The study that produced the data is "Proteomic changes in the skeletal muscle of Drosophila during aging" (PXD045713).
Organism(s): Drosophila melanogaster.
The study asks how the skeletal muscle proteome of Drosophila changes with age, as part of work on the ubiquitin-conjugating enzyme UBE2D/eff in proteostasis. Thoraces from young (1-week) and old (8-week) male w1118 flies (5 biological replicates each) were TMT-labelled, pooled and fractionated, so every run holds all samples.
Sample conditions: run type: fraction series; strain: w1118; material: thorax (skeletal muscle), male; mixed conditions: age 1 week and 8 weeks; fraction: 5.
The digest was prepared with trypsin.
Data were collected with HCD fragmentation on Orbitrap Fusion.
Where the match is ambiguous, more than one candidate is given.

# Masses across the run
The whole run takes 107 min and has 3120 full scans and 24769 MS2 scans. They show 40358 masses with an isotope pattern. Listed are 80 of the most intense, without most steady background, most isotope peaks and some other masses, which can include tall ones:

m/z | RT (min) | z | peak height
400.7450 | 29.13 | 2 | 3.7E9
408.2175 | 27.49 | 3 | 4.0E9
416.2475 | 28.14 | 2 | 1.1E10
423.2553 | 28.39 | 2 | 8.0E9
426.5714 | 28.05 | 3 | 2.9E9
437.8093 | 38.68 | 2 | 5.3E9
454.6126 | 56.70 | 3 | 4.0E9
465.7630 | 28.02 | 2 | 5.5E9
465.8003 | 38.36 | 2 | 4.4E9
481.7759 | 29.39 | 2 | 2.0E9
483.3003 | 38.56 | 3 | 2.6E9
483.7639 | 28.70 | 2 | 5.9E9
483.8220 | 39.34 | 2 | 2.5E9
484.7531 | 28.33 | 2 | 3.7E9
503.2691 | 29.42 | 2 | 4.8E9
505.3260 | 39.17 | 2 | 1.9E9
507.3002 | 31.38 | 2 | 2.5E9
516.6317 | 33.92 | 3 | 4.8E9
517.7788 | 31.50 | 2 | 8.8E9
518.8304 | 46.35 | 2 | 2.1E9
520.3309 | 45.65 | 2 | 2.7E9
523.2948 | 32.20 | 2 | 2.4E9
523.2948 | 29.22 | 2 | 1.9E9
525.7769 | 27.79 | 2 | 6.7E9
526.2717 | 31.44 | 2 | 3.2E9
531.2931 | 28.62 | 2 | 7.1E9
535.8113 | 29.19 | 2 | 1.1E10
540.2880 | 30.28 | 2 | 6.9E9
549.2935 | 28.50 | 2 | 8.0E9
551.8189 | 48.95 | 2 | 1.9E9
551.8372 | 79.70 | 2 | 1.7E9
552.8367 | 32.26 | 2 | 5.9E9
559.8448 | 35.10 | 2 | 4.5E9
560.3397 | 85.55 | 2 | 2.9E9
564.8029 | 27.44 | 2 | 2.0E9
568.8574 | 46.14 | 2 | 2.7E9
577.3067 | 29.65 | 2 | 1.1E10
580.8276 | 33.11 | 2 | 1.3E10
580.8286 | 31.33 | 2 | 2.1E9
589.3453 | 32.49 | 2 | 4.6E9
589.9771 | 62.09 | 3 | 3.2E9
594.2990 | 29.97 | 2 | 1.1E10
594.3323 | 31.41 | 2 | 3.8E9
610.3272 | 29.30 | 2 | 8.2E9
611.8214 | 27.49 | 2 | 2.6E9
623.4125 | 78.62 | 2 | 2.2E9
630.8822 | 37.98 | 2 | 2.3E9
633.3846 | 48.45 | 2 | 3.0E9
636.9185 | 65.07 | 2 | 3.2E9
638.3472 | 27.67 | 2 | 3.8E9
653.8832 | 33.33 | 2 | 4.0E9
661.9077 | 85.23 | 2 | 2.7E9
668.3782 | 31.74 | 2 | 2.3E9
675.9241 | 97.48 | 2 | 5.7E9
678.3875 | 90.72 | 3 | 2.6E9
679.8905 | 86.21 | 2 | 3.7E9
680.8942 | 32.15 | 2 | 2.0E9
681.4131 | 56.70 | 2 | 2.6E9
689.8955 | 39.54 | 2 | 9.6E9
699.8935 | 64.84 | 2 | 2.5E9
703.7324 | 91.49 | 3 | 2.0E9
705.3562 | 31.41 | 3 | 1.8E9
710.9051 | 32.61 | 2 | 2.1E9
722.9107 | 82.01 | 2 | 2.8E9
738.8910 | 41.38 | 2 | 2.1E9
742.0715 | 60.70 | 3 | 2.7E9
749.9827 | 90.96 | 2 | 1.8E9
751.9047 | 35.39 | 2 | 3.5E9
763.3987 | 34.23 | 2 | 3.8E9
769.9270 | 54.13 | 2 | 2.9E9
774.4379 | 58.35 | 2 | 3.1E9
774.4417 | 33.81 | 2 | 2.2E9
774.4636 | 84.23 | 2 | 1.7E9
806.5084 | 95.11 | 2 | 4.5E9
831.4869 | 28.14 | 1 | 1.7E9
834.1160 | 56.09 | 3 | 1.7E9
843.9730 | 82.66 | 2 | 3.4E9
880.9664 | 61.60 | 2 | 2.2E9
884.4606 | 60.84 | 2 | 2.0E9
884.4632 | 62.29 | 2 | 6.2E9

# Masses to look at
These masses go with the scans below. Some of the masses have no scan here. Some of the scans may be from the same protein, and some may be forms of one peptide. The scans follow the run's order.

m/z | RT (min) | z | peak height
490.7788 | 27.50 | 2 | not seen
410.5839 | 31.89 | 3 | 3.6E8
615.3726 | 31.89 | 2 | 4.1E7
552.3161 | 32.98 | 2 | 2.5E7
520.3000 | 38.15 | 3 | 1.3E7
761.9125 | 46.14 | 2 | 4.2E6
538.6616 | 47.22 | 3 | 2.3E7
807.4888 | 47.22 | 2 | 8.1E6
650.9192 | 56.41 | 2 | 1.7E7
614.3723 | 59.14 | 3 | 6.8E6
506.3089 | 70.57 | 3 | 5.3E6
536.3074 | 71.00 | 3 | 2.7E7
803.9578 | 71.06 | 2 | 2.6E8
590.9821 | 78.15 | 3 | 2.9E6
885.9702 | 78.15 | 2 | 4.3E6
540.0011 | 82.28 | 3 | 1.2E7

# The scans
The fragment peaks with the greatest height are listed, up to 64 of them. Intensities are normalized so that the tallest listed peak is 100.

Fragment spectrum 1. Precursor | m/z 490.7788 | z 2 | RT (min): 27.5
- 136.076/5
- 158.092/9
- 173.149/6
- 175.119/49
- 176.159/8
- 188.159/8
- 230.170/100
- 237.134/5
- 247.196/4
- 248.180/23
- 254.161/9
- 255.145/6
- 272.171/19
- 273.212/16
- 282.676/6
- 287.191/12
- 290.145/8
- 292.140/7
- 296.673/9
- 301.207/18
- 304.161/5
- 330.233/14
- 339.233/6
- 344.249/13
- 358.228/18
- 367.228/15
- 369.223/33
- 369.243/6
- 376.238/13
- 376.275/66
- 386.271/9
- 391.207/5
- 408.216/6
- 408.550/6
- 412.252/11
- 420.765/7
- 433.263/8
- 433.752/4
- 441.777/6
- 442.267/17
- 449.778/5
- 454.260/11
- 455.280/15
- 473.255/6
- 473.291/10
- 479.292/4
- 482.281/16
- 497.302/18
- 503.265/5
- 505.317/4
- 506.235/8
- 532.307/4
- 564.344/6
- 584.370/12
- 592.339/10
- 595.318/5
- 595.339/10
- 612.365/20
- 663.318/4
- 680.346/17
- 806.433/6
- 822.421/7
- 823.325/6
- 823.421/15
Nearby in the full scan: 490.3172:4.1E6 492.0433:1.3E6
Annotated peaks:
  175.119 y1+
  290.145 y2+
  680.346 y6+
  301.207 b1+
  455.280 b3+
  592.339 b4+
  296.673 b4++
  806.433 b6+
  158.092 y1-NH3+
  663.318 y6-NH3+
  273.212 a1+
  564.344 a4+
  230.170 cleaved tag
Leading candidate: (+229.16)-APGHVDR
Chance of being right: 70%
From: Cuticular protein 57A, isoform A (Cpr57A, Q7K5J8), if the peptide is right

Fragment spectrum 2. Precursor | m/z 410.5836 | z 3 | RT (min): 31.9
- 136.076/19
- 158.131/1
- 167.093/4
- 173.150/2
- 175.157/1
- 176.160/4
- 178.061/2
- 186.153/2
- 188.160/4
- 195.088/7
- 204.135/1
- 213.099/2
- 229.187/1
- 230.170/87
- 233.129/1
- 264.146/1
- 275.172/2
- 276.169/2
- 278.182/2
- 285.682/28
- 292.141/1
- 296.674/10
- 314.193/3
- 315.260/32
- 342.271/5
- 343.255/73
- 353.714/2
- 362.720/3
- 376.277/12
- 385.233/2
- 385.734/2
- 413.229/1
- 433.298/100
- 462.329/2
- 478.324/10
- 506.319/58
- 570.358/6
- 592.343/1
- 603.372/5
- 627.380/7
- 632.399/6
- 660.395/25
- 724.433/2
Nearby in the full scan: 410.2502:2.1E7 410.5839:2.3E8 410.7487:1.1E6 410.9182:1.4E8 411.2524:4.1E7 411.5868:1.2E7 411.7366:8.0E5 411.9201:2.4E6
Annotated peaks:
  376.277 y1+
  433.298 y2+
  570.358 y3+
  285.682 y3++
  627.380 y4+
  314.193 y4++
  724.433 y5+
  362.720 y5++
  343.255 b1+
  506.319 b2+
  603.372 b3+
  660.395 b4+
  315.260 a1+
  478.324 a2+
  632.399 a4+
  167.093 int. GH-CO
  195.088 int. GH
  292.141 int. PGH
  136.076 imm. Y
  230.170 cleaved tag
Leading candidate: (+229.16)-IYPGHGK(+229.16)
Chance of being right: 99%
From: Large ribosomal subunit protein eL24 (RpL24, Q9VJY6)

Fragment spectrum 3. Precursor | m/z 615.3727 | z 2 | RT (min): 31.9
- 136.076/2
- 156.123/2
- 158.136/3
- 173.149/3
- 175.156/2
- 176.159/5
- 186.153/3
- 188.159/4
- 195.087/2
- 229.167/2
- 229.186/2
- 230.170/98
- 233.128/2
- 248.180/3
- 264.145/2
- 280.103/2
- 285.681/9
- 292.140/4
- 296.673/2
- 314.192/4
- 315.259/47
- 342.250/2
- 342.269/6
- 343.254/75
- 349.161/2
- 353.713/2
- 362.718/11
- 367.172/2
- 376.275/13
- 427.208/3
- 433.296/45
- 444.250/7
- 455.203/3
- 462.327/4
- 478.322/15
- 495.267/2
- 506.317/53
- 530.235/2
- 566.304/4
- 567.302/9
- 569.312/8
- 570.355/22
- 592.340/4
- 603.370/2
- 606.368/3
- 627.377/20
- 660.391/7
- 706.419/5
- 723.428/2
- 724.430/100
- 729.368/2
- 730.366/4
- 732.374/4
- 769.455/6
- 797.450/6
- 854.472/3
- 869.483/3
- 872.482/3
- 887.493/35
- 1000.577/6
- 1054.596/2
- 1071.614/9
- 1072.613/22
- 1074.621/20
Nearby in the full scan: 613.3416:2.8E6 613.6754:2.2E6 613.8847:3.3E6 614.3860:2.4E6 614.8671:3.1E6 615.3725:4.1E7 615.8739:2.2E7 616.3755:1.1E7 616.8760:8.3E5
Same neutral mass as scan 2, in a different charge state and at about the same time. Shared peaks include that scan's b4+, y1+, y2+, y3+, y4+, y4++, y5+ and y5++.
Annotated peaks:
  376.275 y1+
  433.296 y2+
  570.355 y3+
  627.377 y4+
  314.192 y4++
  724.430 y5+
  362.718 y5++
  887.493 y6+
  444.250 y6++
  343.254 b1+
  506.317 b2+
  603.370 b3+
  660.391 b4+
  797.450 b5+
  854.472 b6+
  315.259 a1+
  478.322 a2+
  769.455 a5+
  606.368 p-H2O++
  195.087 int. GH
  292.140 int. PGH
  349.161 int. PGHG
  455.203 int. YPGH
  136.076 imm. Y
  230.170 cleaved tag
Leading candidate: (+229.16)-IYPGHGK(+229.16)
Chance of being right: 99%
From: Large ribosomal subunit protein eL24 (RpL24, Q9VJY6)

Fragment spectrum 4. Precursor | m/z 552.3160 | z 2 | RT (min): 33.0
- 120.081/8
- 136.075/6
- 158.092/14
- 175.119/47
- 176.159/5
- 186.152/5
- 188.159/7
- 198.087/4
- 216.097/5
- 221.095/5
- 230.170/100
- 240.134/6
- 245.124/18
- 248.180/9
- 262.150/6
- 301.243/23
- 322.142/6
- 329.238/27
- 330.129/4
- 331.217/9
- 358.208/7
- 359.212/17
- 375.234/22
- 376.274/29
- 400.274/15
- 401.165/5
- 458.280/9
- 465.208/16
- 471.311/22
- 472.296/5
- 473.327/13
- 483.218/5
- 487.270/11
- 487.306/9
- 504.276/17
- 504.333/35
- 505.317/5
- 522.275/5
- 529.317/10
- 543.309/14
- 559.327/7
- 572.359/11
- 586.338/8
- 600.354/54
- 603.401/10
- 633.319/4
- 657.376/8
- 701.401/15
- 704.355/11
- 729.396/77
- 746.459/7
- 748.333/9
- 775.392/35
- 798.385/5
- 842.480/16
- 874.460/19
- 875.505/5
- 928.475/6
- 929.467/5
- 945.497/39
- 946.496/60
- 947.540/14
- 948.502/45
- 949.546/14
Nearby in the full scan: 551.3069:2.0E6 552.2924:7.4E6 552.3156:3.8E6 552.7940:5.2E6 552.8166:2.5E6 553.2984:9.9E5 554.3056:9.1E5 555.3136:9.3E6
Annotated peaks:
  175.119 y1+
  262.150 y2+
  375.234 y3+
  504.276 y4+
  633.319 y5+
  704.355 y6+
  775.392 y7+
  329.238 b1+
  400.274 b2+
  471.311 b3+
  600.354 b4+
  729.396 b5+
  842.480 b6+
  158.092 y1-NH3+
  245.124 y2-NH3+
  358.208 y3-NH3+
  301.243 a1+
  572.359 a4+
  701.401 a5+
  543.309 p-H2O++
  330.129 int. AEE
  401.165 int. AAEE
  230.170 cleaved tag
Leading candidate: (+229.16)-VAAEELSR
Chance of being right: 99%
From: Bitesize, isoform I (btsz, A0A0B4K657)

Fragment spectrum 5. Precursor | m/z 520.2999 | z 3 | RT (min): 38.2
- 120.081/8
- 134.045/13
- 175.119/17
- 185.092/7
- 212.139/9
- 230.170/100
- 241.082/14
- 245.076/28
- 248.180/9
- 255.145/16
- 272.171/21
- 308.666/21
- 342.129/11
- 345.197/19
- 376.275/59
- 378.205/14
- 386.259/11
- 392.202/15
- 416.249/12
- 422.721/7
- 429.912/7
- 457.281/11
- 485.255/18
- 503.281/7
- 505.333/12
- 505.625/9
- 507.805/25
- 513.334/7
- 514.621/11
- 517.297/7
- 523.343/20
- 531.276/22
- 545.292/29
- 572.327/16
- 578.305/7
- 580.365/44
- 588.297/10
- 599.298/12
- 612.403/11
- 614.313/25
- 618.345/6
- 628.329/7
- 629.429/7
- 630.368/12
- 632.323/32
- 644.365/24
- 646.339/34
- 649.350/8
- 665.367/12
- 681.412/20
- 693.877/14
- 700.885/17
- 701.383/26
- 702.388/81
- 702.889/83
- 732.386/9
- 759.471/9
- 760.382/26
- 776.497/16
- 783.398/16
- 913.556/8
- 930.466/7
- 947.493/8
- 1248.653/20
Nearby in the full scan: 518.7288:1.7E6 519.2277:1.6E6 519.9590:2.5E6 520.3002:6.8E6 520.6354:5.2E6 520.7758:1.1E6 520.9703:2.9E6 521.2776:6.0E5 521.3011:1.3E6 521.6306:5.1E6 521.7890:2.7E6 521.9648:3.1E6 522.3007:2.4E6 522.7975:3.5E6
Annotated peaks:
  175.119 y1+
  272.171 y2+
  629.429 y3+
  776.497 y4+
  913.556 y5+
  457.281 y5++
  507.805 y6++
  572.327 y7++
  416.249 b1+
  545.292 b2+
  646.339 b3+
  783.398 b4+
  392.202 b4++
  930.466 b5+
  644.365 b6++
  255.145 y2-NH3+
  612.403 y3-NH3+
  759.471 y4-NH3+
  628.329 b3-H2O+
  517.297 a2+
  618.345 a3+
  514.621 p-NH3+++
  120.081 imm. F
  230.170 cleaved tag
Leading candidate: (+229.16)-WETHFK(+229.16)PR
Chance of being right: 99%
From: Uncharacterized protein, isoform D (Dmel\CG18135, Q86BI9)

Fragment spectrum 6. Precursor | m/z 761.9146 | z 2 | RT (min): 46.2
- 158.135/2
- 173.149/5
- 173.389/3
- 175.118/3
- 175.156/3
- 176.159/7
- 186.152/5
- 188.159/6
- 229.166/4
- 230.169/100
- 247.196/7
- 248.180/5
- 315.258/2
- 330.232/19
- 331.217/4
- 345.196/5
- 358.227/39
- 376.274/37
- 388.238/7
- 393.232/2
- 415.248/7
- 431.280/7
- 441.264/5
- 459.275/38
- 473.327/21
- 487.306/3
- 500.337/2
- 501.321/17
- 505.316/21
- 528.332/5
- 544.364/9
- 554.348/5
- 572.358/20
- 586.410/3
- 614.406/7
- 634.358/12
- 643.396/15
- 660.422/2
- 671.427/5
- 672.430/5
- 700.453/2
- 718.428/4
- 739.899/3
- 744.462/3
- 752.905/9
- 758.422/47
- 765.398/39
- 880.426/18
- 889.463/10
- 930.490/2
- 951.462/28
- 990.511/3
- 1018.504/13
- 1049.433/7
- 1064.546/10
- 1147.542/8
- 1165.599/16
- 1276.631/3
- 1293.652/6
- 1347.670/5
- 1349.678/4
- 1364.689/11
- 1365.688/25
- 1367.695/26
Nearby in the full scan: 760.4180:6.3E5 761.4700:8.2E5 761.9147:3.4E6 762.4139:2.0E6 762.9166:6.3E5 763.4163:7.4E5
Annotated peaks:
  376.274 y1+
  505.316 y2+
  634.358 y3+
  765.398 y4+
  880.426 y5+
  951.462 y6+
  1064.546 y7+
  1165.599 y8+
  358.227 b1+
  459.275 b2+
  572.358 b3+
  643.396 b4+
  758.422 b5+
  889.463 b6+
  1018.504 b7+
  1147.542 b8+
  487.306 y2-H2O+
  441.264 b2-H2O+
  554.348 b3-H2O+
  330.232 a1+
  431.280 a2+
  544.364 a3+
  990.511 a7+
  752.905 p-H2O++
  230.169 cleaved tag
Leading candidate: (+229.16)-QTIADMEEK(+229.16)
Chance of being right: 99%
From: Dementin, isoform H (Dmtn, E1JJ71)

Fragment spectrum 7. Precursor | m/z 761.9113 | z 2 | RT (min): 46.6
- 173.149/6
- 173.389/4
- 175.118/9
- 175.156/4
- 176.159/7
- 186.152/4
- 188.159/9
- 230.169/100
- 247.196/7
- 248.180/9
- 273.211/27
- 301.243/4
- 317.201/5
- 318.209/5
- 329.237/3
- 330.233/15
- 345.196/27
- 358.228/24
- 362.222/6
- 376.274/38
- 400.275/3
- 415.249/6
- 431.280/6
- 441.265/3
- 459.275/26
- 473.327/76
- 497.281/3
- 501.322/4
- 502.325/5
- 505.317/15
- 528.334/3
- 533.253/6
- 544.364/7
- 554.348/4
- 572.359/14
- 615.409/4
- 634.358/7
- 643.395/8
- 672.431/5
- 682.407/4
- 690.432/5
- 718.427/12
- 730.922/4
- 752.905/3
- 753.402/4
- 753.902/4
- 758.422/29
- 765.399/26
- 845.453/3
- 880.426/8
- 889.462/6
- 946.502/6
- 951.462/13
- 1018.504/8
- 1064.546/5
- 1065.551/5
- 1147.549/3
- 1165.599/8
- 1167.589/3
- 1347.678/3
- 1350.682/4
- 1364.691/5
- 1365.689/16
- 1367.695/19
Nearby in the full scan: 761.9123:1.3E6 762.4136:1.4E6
Same precursor as scan 6 and at about the same time. Recurring here: that scan's y1+, y2+, y3+, y4+, y5+, y6+, y7+ and y8+.
Annotated peaks:
  376.274 y1+
  505.317 y2+
  634.358 y3+
  765.399 y4+
  880.426 y5+
  951.462 y6+
  1064.546 y7+
  1165.599 y8+
  358.228 b1+
  459.275 b2+
  572.359 b3+
  643.395 b4+
  758.422 b5+
  889.462 b6+
  1018.504 b7+
  1147.549 b8+
  441.265 b2-H2O+
  554.348 b3-H2O+
  330.233 a1+
  431.280 a2+
  544.364 a3+
  752.905 p-H2O++
  753.402 p-NH3++
  230.169 cleaved tag
  753.902 p-NH3++ M+1
  1065.551 y7+ M+1
Leading candidate: (+229.16)-QTIADMEEK(+229.16)
Chance of being right: 99%
From: Dementin, isoform H (Dmtn, E1JJ71)

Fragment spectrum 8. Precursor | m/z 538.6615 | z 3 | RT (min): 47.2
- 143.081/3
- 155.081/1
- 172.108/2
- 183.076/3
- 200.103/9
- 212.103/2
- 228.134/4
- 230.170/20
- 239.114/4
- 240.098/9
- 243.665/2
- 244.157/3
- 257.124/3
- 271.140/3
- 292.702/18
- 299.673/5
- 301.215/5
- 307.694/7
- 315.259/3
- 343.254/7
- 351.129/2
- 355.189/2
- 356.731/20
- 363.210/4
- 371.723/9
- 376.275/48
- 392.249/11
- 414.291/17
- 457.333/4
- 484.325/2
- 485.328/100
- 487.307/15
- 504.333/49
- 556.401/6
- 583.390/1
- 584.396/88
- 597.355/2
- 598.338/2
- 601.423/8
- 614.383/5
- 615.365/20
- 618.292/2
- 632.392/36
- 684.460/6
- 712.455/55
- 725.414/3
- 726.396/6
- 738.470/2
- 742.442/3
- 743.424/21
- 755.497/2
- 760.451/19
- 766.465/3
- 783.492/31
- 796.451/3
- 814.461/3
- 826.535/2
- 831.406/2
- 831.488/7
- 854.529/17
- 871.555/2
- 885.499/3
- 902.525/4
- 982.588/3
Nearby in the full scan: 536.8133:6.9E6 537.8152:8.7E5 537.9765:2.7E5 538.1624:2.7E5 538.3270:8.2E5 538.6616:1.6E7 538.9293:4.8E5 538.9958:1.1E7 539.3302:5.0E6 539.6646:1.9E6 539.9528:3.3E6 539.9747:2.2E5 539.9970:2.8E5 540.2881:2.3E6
Annotated peaks:
  376.275 y1+
  504.333 y2+
  632.392 y3+
  760.451 y4+
  831.488 y5+
  902.525 y6+
  343.254 b1+
  414.291 b2+
  485.328 b3+
  584.396 b4+
  712.455 b5+
  783.492 b6+
  854.529 b7+
  982.588 b8+
  487.307 y2-NH3+
  244.157 y2-NH3++
  614.383 y3-H2O+
  615.365 y3-NH3+
  742.442 y4-H2O+
  743.424 y4-NH3+
  814.461 y5-NH3+
  885.499 y6-NH3+
  766.465 b6-NH3+
  315.259 a1+
  457.333 a3+
  556.401 a4+
  684.460 a5+
  755.497 a6+
  826.535 a7+
  143.081 int. AA
  172.108 int. QA-CO
  200.103 int. QA
  228.134 int. VQ
  257.124 int. QQ
  271.140 int. QAA
  230.170 cleaved tag
Leading candidate: (+229.16)-LAAVQAAQQQK(+229.16)
Chance of being right: 99%
From: Holocarboxylase synthetase, isoform C (Hcs, A0A0B4LGM5)

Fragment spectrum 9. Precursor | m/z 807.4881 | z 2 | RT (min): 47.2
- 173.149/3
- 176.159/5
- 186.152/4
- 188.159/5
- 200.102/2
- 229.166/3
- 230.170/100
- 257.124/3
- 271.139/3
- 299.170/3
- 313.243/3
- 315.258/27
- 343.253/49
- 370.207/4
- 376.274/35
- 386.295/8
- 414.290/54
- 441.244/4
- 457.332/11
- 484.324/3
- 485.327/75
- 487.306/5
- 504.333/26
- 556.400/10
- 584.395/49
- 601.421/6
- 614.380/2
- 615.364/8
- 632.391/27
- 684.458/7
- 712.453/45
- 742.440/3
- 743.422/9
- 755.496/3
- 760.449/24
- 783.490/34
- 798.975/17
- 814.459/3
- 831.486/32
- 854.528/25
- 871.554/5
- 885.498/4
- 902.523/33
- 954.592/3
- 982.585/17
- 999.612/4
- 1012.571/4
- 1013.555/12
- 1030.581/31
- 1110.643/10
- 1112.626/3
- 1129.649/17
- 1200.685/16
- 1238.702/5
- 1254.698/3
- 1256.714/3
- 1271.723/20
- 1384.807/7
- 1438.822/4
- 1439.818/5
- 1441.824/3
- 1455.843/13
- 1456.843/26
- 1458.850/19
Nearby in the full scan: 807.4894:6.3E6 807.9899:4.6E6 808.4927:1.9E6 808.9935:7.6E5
The same neutral mass as scan 8, in a different charge state and at about the same time. The peaks in common include scan 8's b7+, b8+, y1+, y2+, y3+, y4+, y5+ and y6+.
Annotated peaks:
  376.274 y1+
  504.333 y2+
  632.391 y3+
  760.449 y4+
  831.486 y5+
  902.523 y6+
  1030.581 y7+
  1129.649 y8+
  1200.685 y9+
  1271.723 y10+
  343.253 b1+
  414.290 b2+
  485.327 b3+
  584.395 b4+
  712.453 b5+
  783.490 b6+
  854.528 b7+
  982.585 b8+
  1110.643 b9+
  1238.702 b10+
  487.306 y2-NH3+
  614.380 y3-H2O+
  615.364 y3-NH3+
  742.440 y4-H2O+
  743.422 y4-NH3+
  814.459 y5-NH3+
  885.498 y6-NH3+
  1013.555 y7-NH3+
  1112.626 y8-NH3+
  1254.698 y10-NH3+
  315.258 a1+
  386.295 a2+
  457.332 a3+
  556.400 a4+
  684.458 a5+
  755.496 a6+
  954.592 a8+
  798.975 p-NH3++
  200.102 int. QA
  257.124 int. QQ
  271.139 int. QAA
  299.170 int. AVQ
  370.207 int. AAVQ
  230.170 cleaved tag
Leading candidate: (+229.16)-LAAVQAAQQQK(+229.16)
Chance of being right: 99%
From: Holocarboxylase synthetase, isoform C (Hcs, A0A0B4LGM5)

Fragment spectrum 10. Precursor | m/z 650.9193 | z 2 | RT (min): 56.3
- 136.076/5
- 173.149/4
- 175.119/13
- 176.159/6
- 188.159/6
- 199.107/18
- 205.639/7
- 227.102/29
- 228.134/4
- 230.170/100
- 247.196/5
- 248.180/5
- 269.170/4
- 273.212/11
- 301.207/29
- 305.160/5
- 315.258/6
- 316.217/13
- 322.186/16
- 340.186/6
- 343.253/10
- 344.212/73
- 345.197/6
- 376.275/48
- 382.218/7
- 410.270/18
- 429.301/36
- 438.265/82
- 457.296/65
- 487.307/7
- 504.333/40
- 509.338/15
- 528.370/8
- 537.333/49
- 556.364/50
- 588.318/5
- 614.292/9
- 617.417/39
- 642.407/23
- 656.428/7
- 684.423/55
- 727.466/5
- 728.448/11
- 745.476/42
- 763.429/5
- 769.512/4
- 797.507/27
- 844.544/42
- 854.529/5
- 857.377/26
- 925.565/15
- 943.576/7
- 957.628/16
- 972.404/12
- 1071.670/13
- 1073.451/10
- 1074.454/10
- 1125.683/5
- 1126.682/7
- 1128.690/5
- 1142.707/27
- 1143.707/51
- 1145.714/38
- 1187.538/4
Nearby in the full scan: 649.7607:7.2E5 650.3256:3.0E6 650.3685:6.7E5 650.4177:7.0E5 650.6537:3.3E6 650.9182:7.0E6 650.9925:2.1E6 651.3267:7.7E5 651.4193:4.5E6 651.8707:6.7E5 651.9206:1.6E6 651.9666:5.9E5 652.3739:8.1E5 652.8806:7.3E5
Annotated peaks:
  376.275 y1+
  504.333 y2+
  617.417 y3+
  745.476 y4+
  844.544 y5+
  957.628 y6+
  344.212 b1+
  457.296 b2+
  556.364 b3+
  684.423 b4+
  797.507 b5+
  925.565 b6+
  487.307 y2-NH3+
  727.466 y4-H2O+
  728.448 y4-NH3+
  316.217 a1+
  429.301 a2+
  528.370 a3+
  656.428 a4+
  769.512 a5+
  642.407 p-NH3++
  228.134 int. VQ
  230.170 cleaved tag
Leading candidate: (+229.16)-NIVQLQK(+229.16)
Chance of being right: 99%
From: Nuclear pore complex protein Nup214 (Nup214, Q9W1X4)

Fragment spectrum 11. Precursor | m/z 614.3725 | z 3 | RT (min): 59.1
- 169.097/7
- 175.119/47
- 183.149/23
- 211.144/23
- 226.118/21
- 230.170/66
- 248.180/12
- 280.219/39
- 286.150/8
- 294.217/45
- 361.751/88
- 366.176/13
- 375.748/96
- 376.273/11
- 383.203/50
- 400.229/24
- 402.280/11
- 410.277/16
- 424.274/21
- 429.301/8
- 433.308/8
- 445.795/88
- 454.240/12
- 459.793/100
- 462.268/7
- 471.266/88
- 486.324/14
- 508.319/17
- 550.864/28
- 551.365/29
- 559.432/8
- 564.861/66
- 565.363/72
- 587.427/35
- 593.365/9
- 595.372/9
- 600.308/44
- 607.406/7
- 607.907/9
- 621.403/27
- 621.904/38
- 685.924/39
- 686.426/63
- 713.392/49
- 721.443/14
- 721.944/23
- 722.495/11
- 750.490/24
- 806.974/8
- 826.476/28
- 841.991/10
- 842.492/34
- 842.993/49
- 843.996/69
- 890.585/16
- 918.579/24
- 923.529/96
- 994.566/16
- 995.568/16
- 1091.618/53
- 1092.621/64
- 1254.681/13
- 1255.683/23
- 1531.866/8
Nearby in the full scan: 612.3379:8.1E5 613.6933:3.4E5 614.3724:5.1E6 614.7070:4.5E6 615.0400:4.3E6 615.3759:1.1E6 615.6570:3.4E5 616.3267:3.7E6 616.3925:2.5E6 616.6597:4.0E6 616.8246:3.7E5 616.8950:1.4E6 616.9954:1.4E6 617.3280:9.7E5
Annotated peaks:
  175.119 y1+
  400.229 y3+
  471.266 y4+
  600.308 y5+
  713.392 y6+
  826.476 y7+
  923.529 y8+
  462.268 y8++
  994.566 y9+
  1091.618 y10+
  1254.681 y11+
  587.427 b1+
  294.217 b1++
  750.490 b2+
  375.748 b2++
  424.274 b3++
  918.579 b4+
  459.793 b4++
  508.319 b5++
  564.861 b6++
  621.403 b7++
  685.924 b8++
  721.443 b9++
  286.150 y2-NH3+
  383.203 y3-NH3+
  454.240 y4-NH3+
  559.432 a1+
  722.495 a2+
  890.585 a4+
  169.097 int. PA
  183.149 int. PL-CO
  211.144 int. PL
  226.118 int. PQ
  230.170 cleaved tag
  565.363 b6++ M+1
  621.904 b7++ M+1
  686.426 b8++ M+1
  721.944 b9++ M+1
  995.568 y9+ M+1
  1092.621 y10+ M+1
Leading candidate: (+229.16)-K(+229.16)YPAPLIEAPQR
Chance of being right: 99%
From: Uncharacterized protein, isoform M (CG8154, M9PF57)

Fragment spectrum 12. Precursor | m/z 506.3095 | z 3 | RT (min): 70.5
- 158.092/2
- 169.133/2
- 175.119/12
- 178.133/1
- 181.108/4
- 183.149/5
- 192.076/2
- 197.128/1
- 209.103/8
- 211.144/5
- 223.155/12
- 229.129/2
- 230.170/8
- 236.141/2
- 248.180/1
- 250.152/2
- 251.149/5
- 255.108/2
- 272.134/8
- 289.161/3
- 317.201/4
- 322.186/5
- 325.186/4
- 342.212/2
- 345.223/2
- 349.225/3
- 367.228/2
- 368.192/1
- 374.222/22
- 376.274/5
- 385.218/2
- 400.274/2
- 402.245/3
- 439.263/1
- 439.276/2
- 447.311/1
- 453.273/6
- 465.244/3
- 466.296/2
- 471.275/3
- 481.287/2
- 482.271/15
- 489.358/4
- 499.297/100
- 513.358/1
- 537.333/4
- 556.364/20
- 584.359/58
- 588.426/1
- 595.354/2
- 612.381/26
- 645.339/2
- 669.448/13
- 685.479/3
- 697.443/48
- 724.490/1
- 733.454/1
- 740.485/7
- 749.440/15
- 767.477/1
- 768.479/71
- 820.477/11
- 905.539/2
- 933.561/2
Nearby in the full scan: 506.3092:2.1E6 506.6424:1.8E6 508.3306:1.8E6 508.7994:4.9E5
Annotated peaks:
  175.119 y1+
  289.161 y2+
  402.245 y3+
  499.297 y4+
  250.152 y4++
  612.381 y5+
  749.440 y6+
  820.477 y7+
  933.561 y8+
  317.201 b1+
  374.222 b2+
  471.275 b3+
  584.359 b4+
  697.443 b5+
  768.479 b6+
  905.539 b7+
  453.273 b7++
  158.092 y1-NH3+
  272.134 y2-NH3+
  385.218 y3-NH3+
  481.287 y4-H2O+
  482.271 y4-NH3+
  595.354 y5-NH3+
  556.364 a4+
  669.448 a5+
  740.485 a6+
  181.108 int. AH-CO
  183.149 int. PL-CO
  209.103 int. AH
  211.144 int. PL
  223.155 int. HI-CO
  251.149 int. HI
  322.186 int. LAH
  325.186 int. PLN
  230.170 cleaved tag
Leading candidate: (+229.16)-SGPLLAHIPLNR
Chance of being right: 99%
From: RH08058p (CG7322, Q8SYA6)

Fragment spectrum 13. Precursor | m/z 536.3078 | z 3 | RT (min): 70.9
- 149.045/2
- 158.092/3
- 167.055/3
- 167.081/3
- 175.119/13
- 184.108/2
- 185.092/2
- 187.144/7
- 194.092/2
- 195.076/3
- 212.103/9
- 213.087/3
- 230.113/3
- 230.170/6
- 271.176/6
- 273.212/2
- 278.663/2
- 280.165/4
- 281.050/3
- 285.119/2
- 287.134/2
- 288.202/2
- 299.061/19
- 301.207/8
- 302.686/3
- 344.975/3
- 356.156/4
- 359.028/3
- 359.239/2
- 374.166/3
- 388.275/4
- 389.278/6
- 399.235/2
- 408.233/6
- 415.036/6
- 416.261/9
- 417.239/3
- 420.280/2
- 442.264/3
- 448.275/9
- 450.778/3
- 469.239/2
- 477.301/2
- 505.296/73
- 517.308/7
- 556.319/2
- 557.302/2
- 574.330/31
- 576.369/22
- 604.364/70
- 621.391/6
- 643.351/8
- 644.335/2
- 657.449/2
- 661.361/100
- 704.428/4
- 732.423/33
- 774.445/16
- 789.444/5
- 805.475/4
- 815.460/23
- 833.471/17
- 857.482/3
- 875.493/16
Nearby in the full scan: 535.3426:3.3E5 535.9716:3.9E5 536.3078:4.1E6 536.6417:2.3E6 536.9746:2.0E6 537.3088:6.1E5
Annotated peaks:
  175.119 y1+
  288.202 y2+
  359.239 y3+
  416.261 y4+
  517.308 y5+
  574.330 y6+
  661.361 y7+
  774.445 y8+
  875.493 y9+
  301.207 b1+
  448.275 b2+
  505.296 b3+
  604.364 b4+
  732.423 b5+
  833.471 b6+
  158.092 y1-NH3+
  271.176 y2-NH3+
  399.235 y4-NH3+
  556.319 y6-H2O+
  557.302 y6-NH3+
  278.663 y6-H2O++
  643.351 y7-H2O+
  644.335 y7-NH3+
  857.482 y9-H2O+
  815.460 b6-H2O+
  273.212 a1+
  420.280 a2+
  477.301 a3+
  576.369 a4+
  704.428 a5+
  805.475 a6+
  212.103 int. QT-H2O
  230.113 int. QT
  287.134 int. GTGA
  442.264 int. VQTI
  230.170 cleaved tag
Leading candidate: (+229.16)-AFGVQTISGTGALR
Chance of being right: 99%
From: Aspartate aminotransferase, cytoplasmic (Got1, Q8IHB4)

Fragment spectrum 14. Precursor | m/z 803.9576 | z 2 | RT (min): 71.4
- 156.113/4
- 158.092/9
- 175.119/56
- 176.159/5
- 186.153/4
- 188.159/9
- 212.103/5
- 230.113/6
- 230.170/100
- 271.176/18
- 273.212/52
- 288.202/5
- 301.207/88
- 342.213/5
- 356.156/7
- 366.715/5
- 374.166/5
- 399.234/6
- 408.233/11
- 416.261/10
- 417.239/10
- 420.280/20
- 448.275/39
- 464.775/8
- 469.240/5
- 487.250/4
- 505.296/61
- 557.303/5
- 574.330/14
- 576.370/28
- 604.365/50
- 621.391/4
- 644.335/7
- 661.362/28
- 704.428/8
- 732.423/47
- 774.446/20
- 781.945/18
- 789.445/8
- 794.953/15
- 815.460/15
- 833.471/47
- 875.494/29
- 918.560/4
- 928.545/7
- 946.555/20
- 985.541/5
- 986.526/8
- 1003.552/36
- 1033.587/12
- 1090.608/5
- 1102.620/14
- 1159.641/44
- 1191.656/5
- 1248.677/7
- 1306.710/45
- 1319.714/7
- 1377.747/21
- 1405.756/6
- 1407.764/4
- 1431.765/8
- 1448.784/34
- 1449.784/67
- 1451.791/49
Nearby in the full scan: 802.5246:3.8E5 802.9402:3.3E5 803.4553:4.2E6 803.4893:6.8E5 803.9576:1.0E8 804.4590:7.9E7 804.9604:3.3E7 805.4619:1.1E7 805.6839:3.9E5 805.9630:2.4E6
Same neutral mass as scan 13, in a different charge state and at about the same time. Recurring here: scan 13's b6+, y1+, y2+, y4+, y6+, y7+, y8+ and y9+.
Annotated peaks:
  175.119 y1+
  288.202 y2+
  416.261 y4+
  574.330 y6+
  661.362 y7+
  774.446 y8+
  875.494 y9+
  1003.552 y10+
  1102.620 y11+
  1159.641 y12+
  1306.710 y13+
  301.207 b1+
  448.275 b2+
  505.296 b3+
  604.365 b4+
  732.423 b5+
  833.471 b6+
  946.555 b7+
  1033.587 b8+
  1090.608 b9+
  1191.656 b10+
  1248.677 b11+
  1319.714 b12+
  158.092 y1-NH3+
  271.176 y2-NH3+
  342.213 y3-NH3+
  399.234 y4-NH3+
  557.303 y6-NH3+
  644.335 y7-NH3+
  985.541 y10-H2O+
  986.526 y10-NH3+
  815.460 b6-H2O+
  928.545 b7-H2O+
  273.212 a1+
  420.280 a2+
  576.370 a4+
  704.428 a5+
  918.560 a7+
  794.953 p-H2O++
  212.103 int. QT-H2O
  230.113 int. QT
  230.170 cleaved tag
Leading candidate: (+229.16)-AFGVQTISGTGALR
Chance of being right: 99%
From: Aspartate aminotransferase, cytoplasmic (Got1, Q8IHB4)

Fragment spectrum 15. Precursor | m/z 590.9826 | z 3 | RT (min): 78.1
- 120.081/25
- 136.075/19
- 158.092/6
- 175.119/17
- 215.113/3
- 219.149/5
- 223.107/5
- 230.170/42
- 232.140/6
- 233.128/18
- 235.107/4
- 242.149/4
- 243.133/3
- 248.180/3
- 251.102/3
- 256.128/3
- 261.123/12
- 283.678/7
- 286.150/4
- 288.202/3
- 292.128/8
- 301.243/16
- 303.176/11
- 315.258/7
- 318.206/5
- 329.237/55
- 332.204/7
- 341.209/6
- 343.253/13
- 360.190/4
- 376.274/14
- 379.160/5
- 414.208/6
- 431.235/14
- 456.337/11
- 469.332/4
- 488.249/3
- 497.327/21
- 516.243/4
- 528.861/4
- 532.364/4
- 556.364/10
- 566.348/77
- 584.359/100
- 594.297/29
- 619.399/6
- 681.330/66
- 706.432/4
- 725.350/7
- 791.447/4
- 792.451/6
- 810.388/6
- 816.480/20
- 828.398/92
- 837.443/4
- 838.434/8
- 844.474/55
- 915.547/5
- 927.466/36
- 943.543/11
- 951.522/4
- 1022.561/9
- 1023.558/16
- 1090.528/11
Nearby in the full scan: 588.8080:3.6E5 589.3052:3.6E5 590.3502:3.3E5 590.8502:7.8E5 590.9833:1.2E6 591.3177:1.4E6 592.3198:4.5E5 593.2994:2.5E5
Annotated peaks:
  175.119 y1+
  232.140 y2+
  303.176 y3+
  431.235 y4+
  594.297 y5+
  681.330 y6+
  828.398 y7+
  927.466 y8+
  1090.528 y9+
  329.237 b1+
  497.327 b3+
  584.359 b4+
  844.474 b6+
  943.543 b7+
  158.092 y1-NH3+
  215.113 y2-NH3+
  286.150 y3-NH3+
  414.208 y4-NH3+
  810.388 y7-H2O+
  566.348 b4-H2O+
  301.243 a1+
  469.332 a3+
  556.364 a4+
  816.480 a6+
  915.547 a7+
  223.107 int. SY-CO
  233.128 int. PY-CO
  235.107 int. FS
  251.102 int. SY
  256.128 int. PAS
  261.123 int. PY
  292.128 int. YQ
  360.190 int. PYV
  379.160 int. SYQ
  516.243 int. PASPY
  120.081 imm. F
  136.075 imm. Y
  230.170 cleaved tag
Leading candidate: (+229.16)-VPASPYVFSYQAGR
Chance of being right: 99%
From: Cuticular protein 57A, isoform A (Cpr57A, Q7K5J8)

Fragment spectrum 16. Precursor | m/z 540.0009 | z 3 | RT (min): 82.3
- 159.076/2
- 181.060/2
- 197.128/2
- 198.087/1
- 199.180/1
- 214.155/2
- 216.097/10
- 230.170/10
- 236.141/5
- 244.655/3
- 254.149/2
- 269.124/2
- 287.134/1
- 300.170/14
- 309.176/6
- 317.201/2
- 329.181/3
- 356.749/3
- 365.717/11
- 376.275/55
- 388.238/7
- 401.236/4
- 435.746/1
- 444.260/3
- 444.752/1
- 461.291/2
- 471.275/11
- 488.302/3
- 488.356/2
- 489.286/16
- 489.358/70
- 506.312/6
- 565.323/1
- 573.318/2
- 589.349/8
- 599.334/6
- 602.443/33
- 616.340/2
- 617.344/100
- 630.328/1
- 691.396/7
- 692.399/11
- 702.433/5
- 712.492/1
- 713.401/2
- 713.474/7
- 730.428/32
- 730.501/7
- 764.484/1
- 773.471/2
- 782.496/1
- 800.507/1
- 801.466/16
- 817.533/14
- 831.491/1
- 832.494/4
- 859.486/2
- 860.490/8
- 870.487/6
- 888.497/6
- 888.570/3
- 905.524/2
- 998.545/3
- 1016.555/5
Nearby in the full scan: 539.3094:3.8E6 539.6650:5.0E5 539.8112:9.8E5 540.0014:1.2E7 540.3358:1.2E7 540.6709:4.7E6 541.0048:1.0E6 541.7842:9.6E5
Annotated peaks:
  376.275 y1+
  489.358 y2+
  602.443 y3+
  1016.555 b7+
  713.474 y4-H2O+
  870.487 b6-NH3+
  998.545 b7-H2O+
  230.170 cleaved tag
Leading candidate: (+229.16)-FAPQLTELLK(+229.16)
Chance of being right: 50%
From: HEAT repeat-containing protein 1 homolog (Heatr1, Q9VM75), if the peptide is right

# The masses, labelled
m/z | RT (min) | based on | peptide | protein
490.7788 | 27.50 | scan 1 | (+229.16)-APGHVDR (uncertain) | Cpr57A, if the peptide is right
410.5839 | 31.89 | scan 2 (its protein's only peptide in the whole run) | (+229.16)-IYPGHGK(+229.16) | RpL24 (rests on one peptide)
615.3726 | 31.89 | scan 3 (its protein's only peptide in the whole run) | (+229.16)-IYPGHGK(+229.16) | RpL24 (rests on one peptide)
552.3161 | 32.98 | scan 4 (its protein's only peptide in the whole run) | (+229.16)-VAAEELSR | btsz (rests on one peptide)
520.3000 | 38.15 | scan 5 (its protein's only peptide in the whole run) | (+229.16)-WETHFK(+229.16)PR | Uncharacterized protein, isoform D (Q86BI9) (rests on one peptide)
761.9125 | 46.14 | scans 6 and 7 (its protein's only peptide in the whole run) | (+229.16)-QTIADMEEK(+229.16) | Dmtn (rests on one peptide)
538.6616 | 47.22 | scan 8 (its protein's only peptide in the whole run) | (+229.16)-LAAVQAAQQQK(+229.16) | Hcs (rests on one peptide)
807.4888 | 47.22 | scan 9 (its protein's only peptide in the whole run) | (+229.16)-LAAVQAAQQQK(+229.16) | Hcs (rests on one peptide)
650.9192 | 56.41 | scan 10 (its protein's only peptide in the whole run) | (+229.16)-NIVQLQK(+229.16) | Nup214 (rests on one peptide)
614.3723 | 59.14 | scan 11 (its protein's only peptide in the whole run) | (+229.16)-K(+229.16)YPAPLIEAPQR | Uncharacterized protein, isoform M (M9PF57) (rests on one peptide)
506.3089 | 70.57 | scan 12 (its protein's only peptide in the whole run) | (+229.16)-SGPLLAHIPLNR | RH08058p (Q8SYA6) (rests on one peptide)
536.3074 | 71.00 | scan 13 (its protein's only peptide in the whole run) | (+229.16)-AFGVQTISGTGALR | Got1 (rests on one peptide)
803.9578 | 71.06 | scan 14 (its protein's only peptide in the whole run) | (+229.16)-AFGVQTISGTGALR | Got1 (rests on one peptide)
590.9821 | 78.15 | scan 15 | (+229.16)-VPASPYVFSYQAGR | Cpr57A
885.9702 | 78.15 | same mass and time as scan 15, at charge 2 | (+229.16)-VPASPYVFSYQAGR | Cpr57A
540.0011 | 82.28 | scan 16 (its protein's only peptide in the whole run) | (+229.16)-FAPQLTELLK(+229.16) (uncertain) | Heatr1, if the peptide is right (rests on one peptide)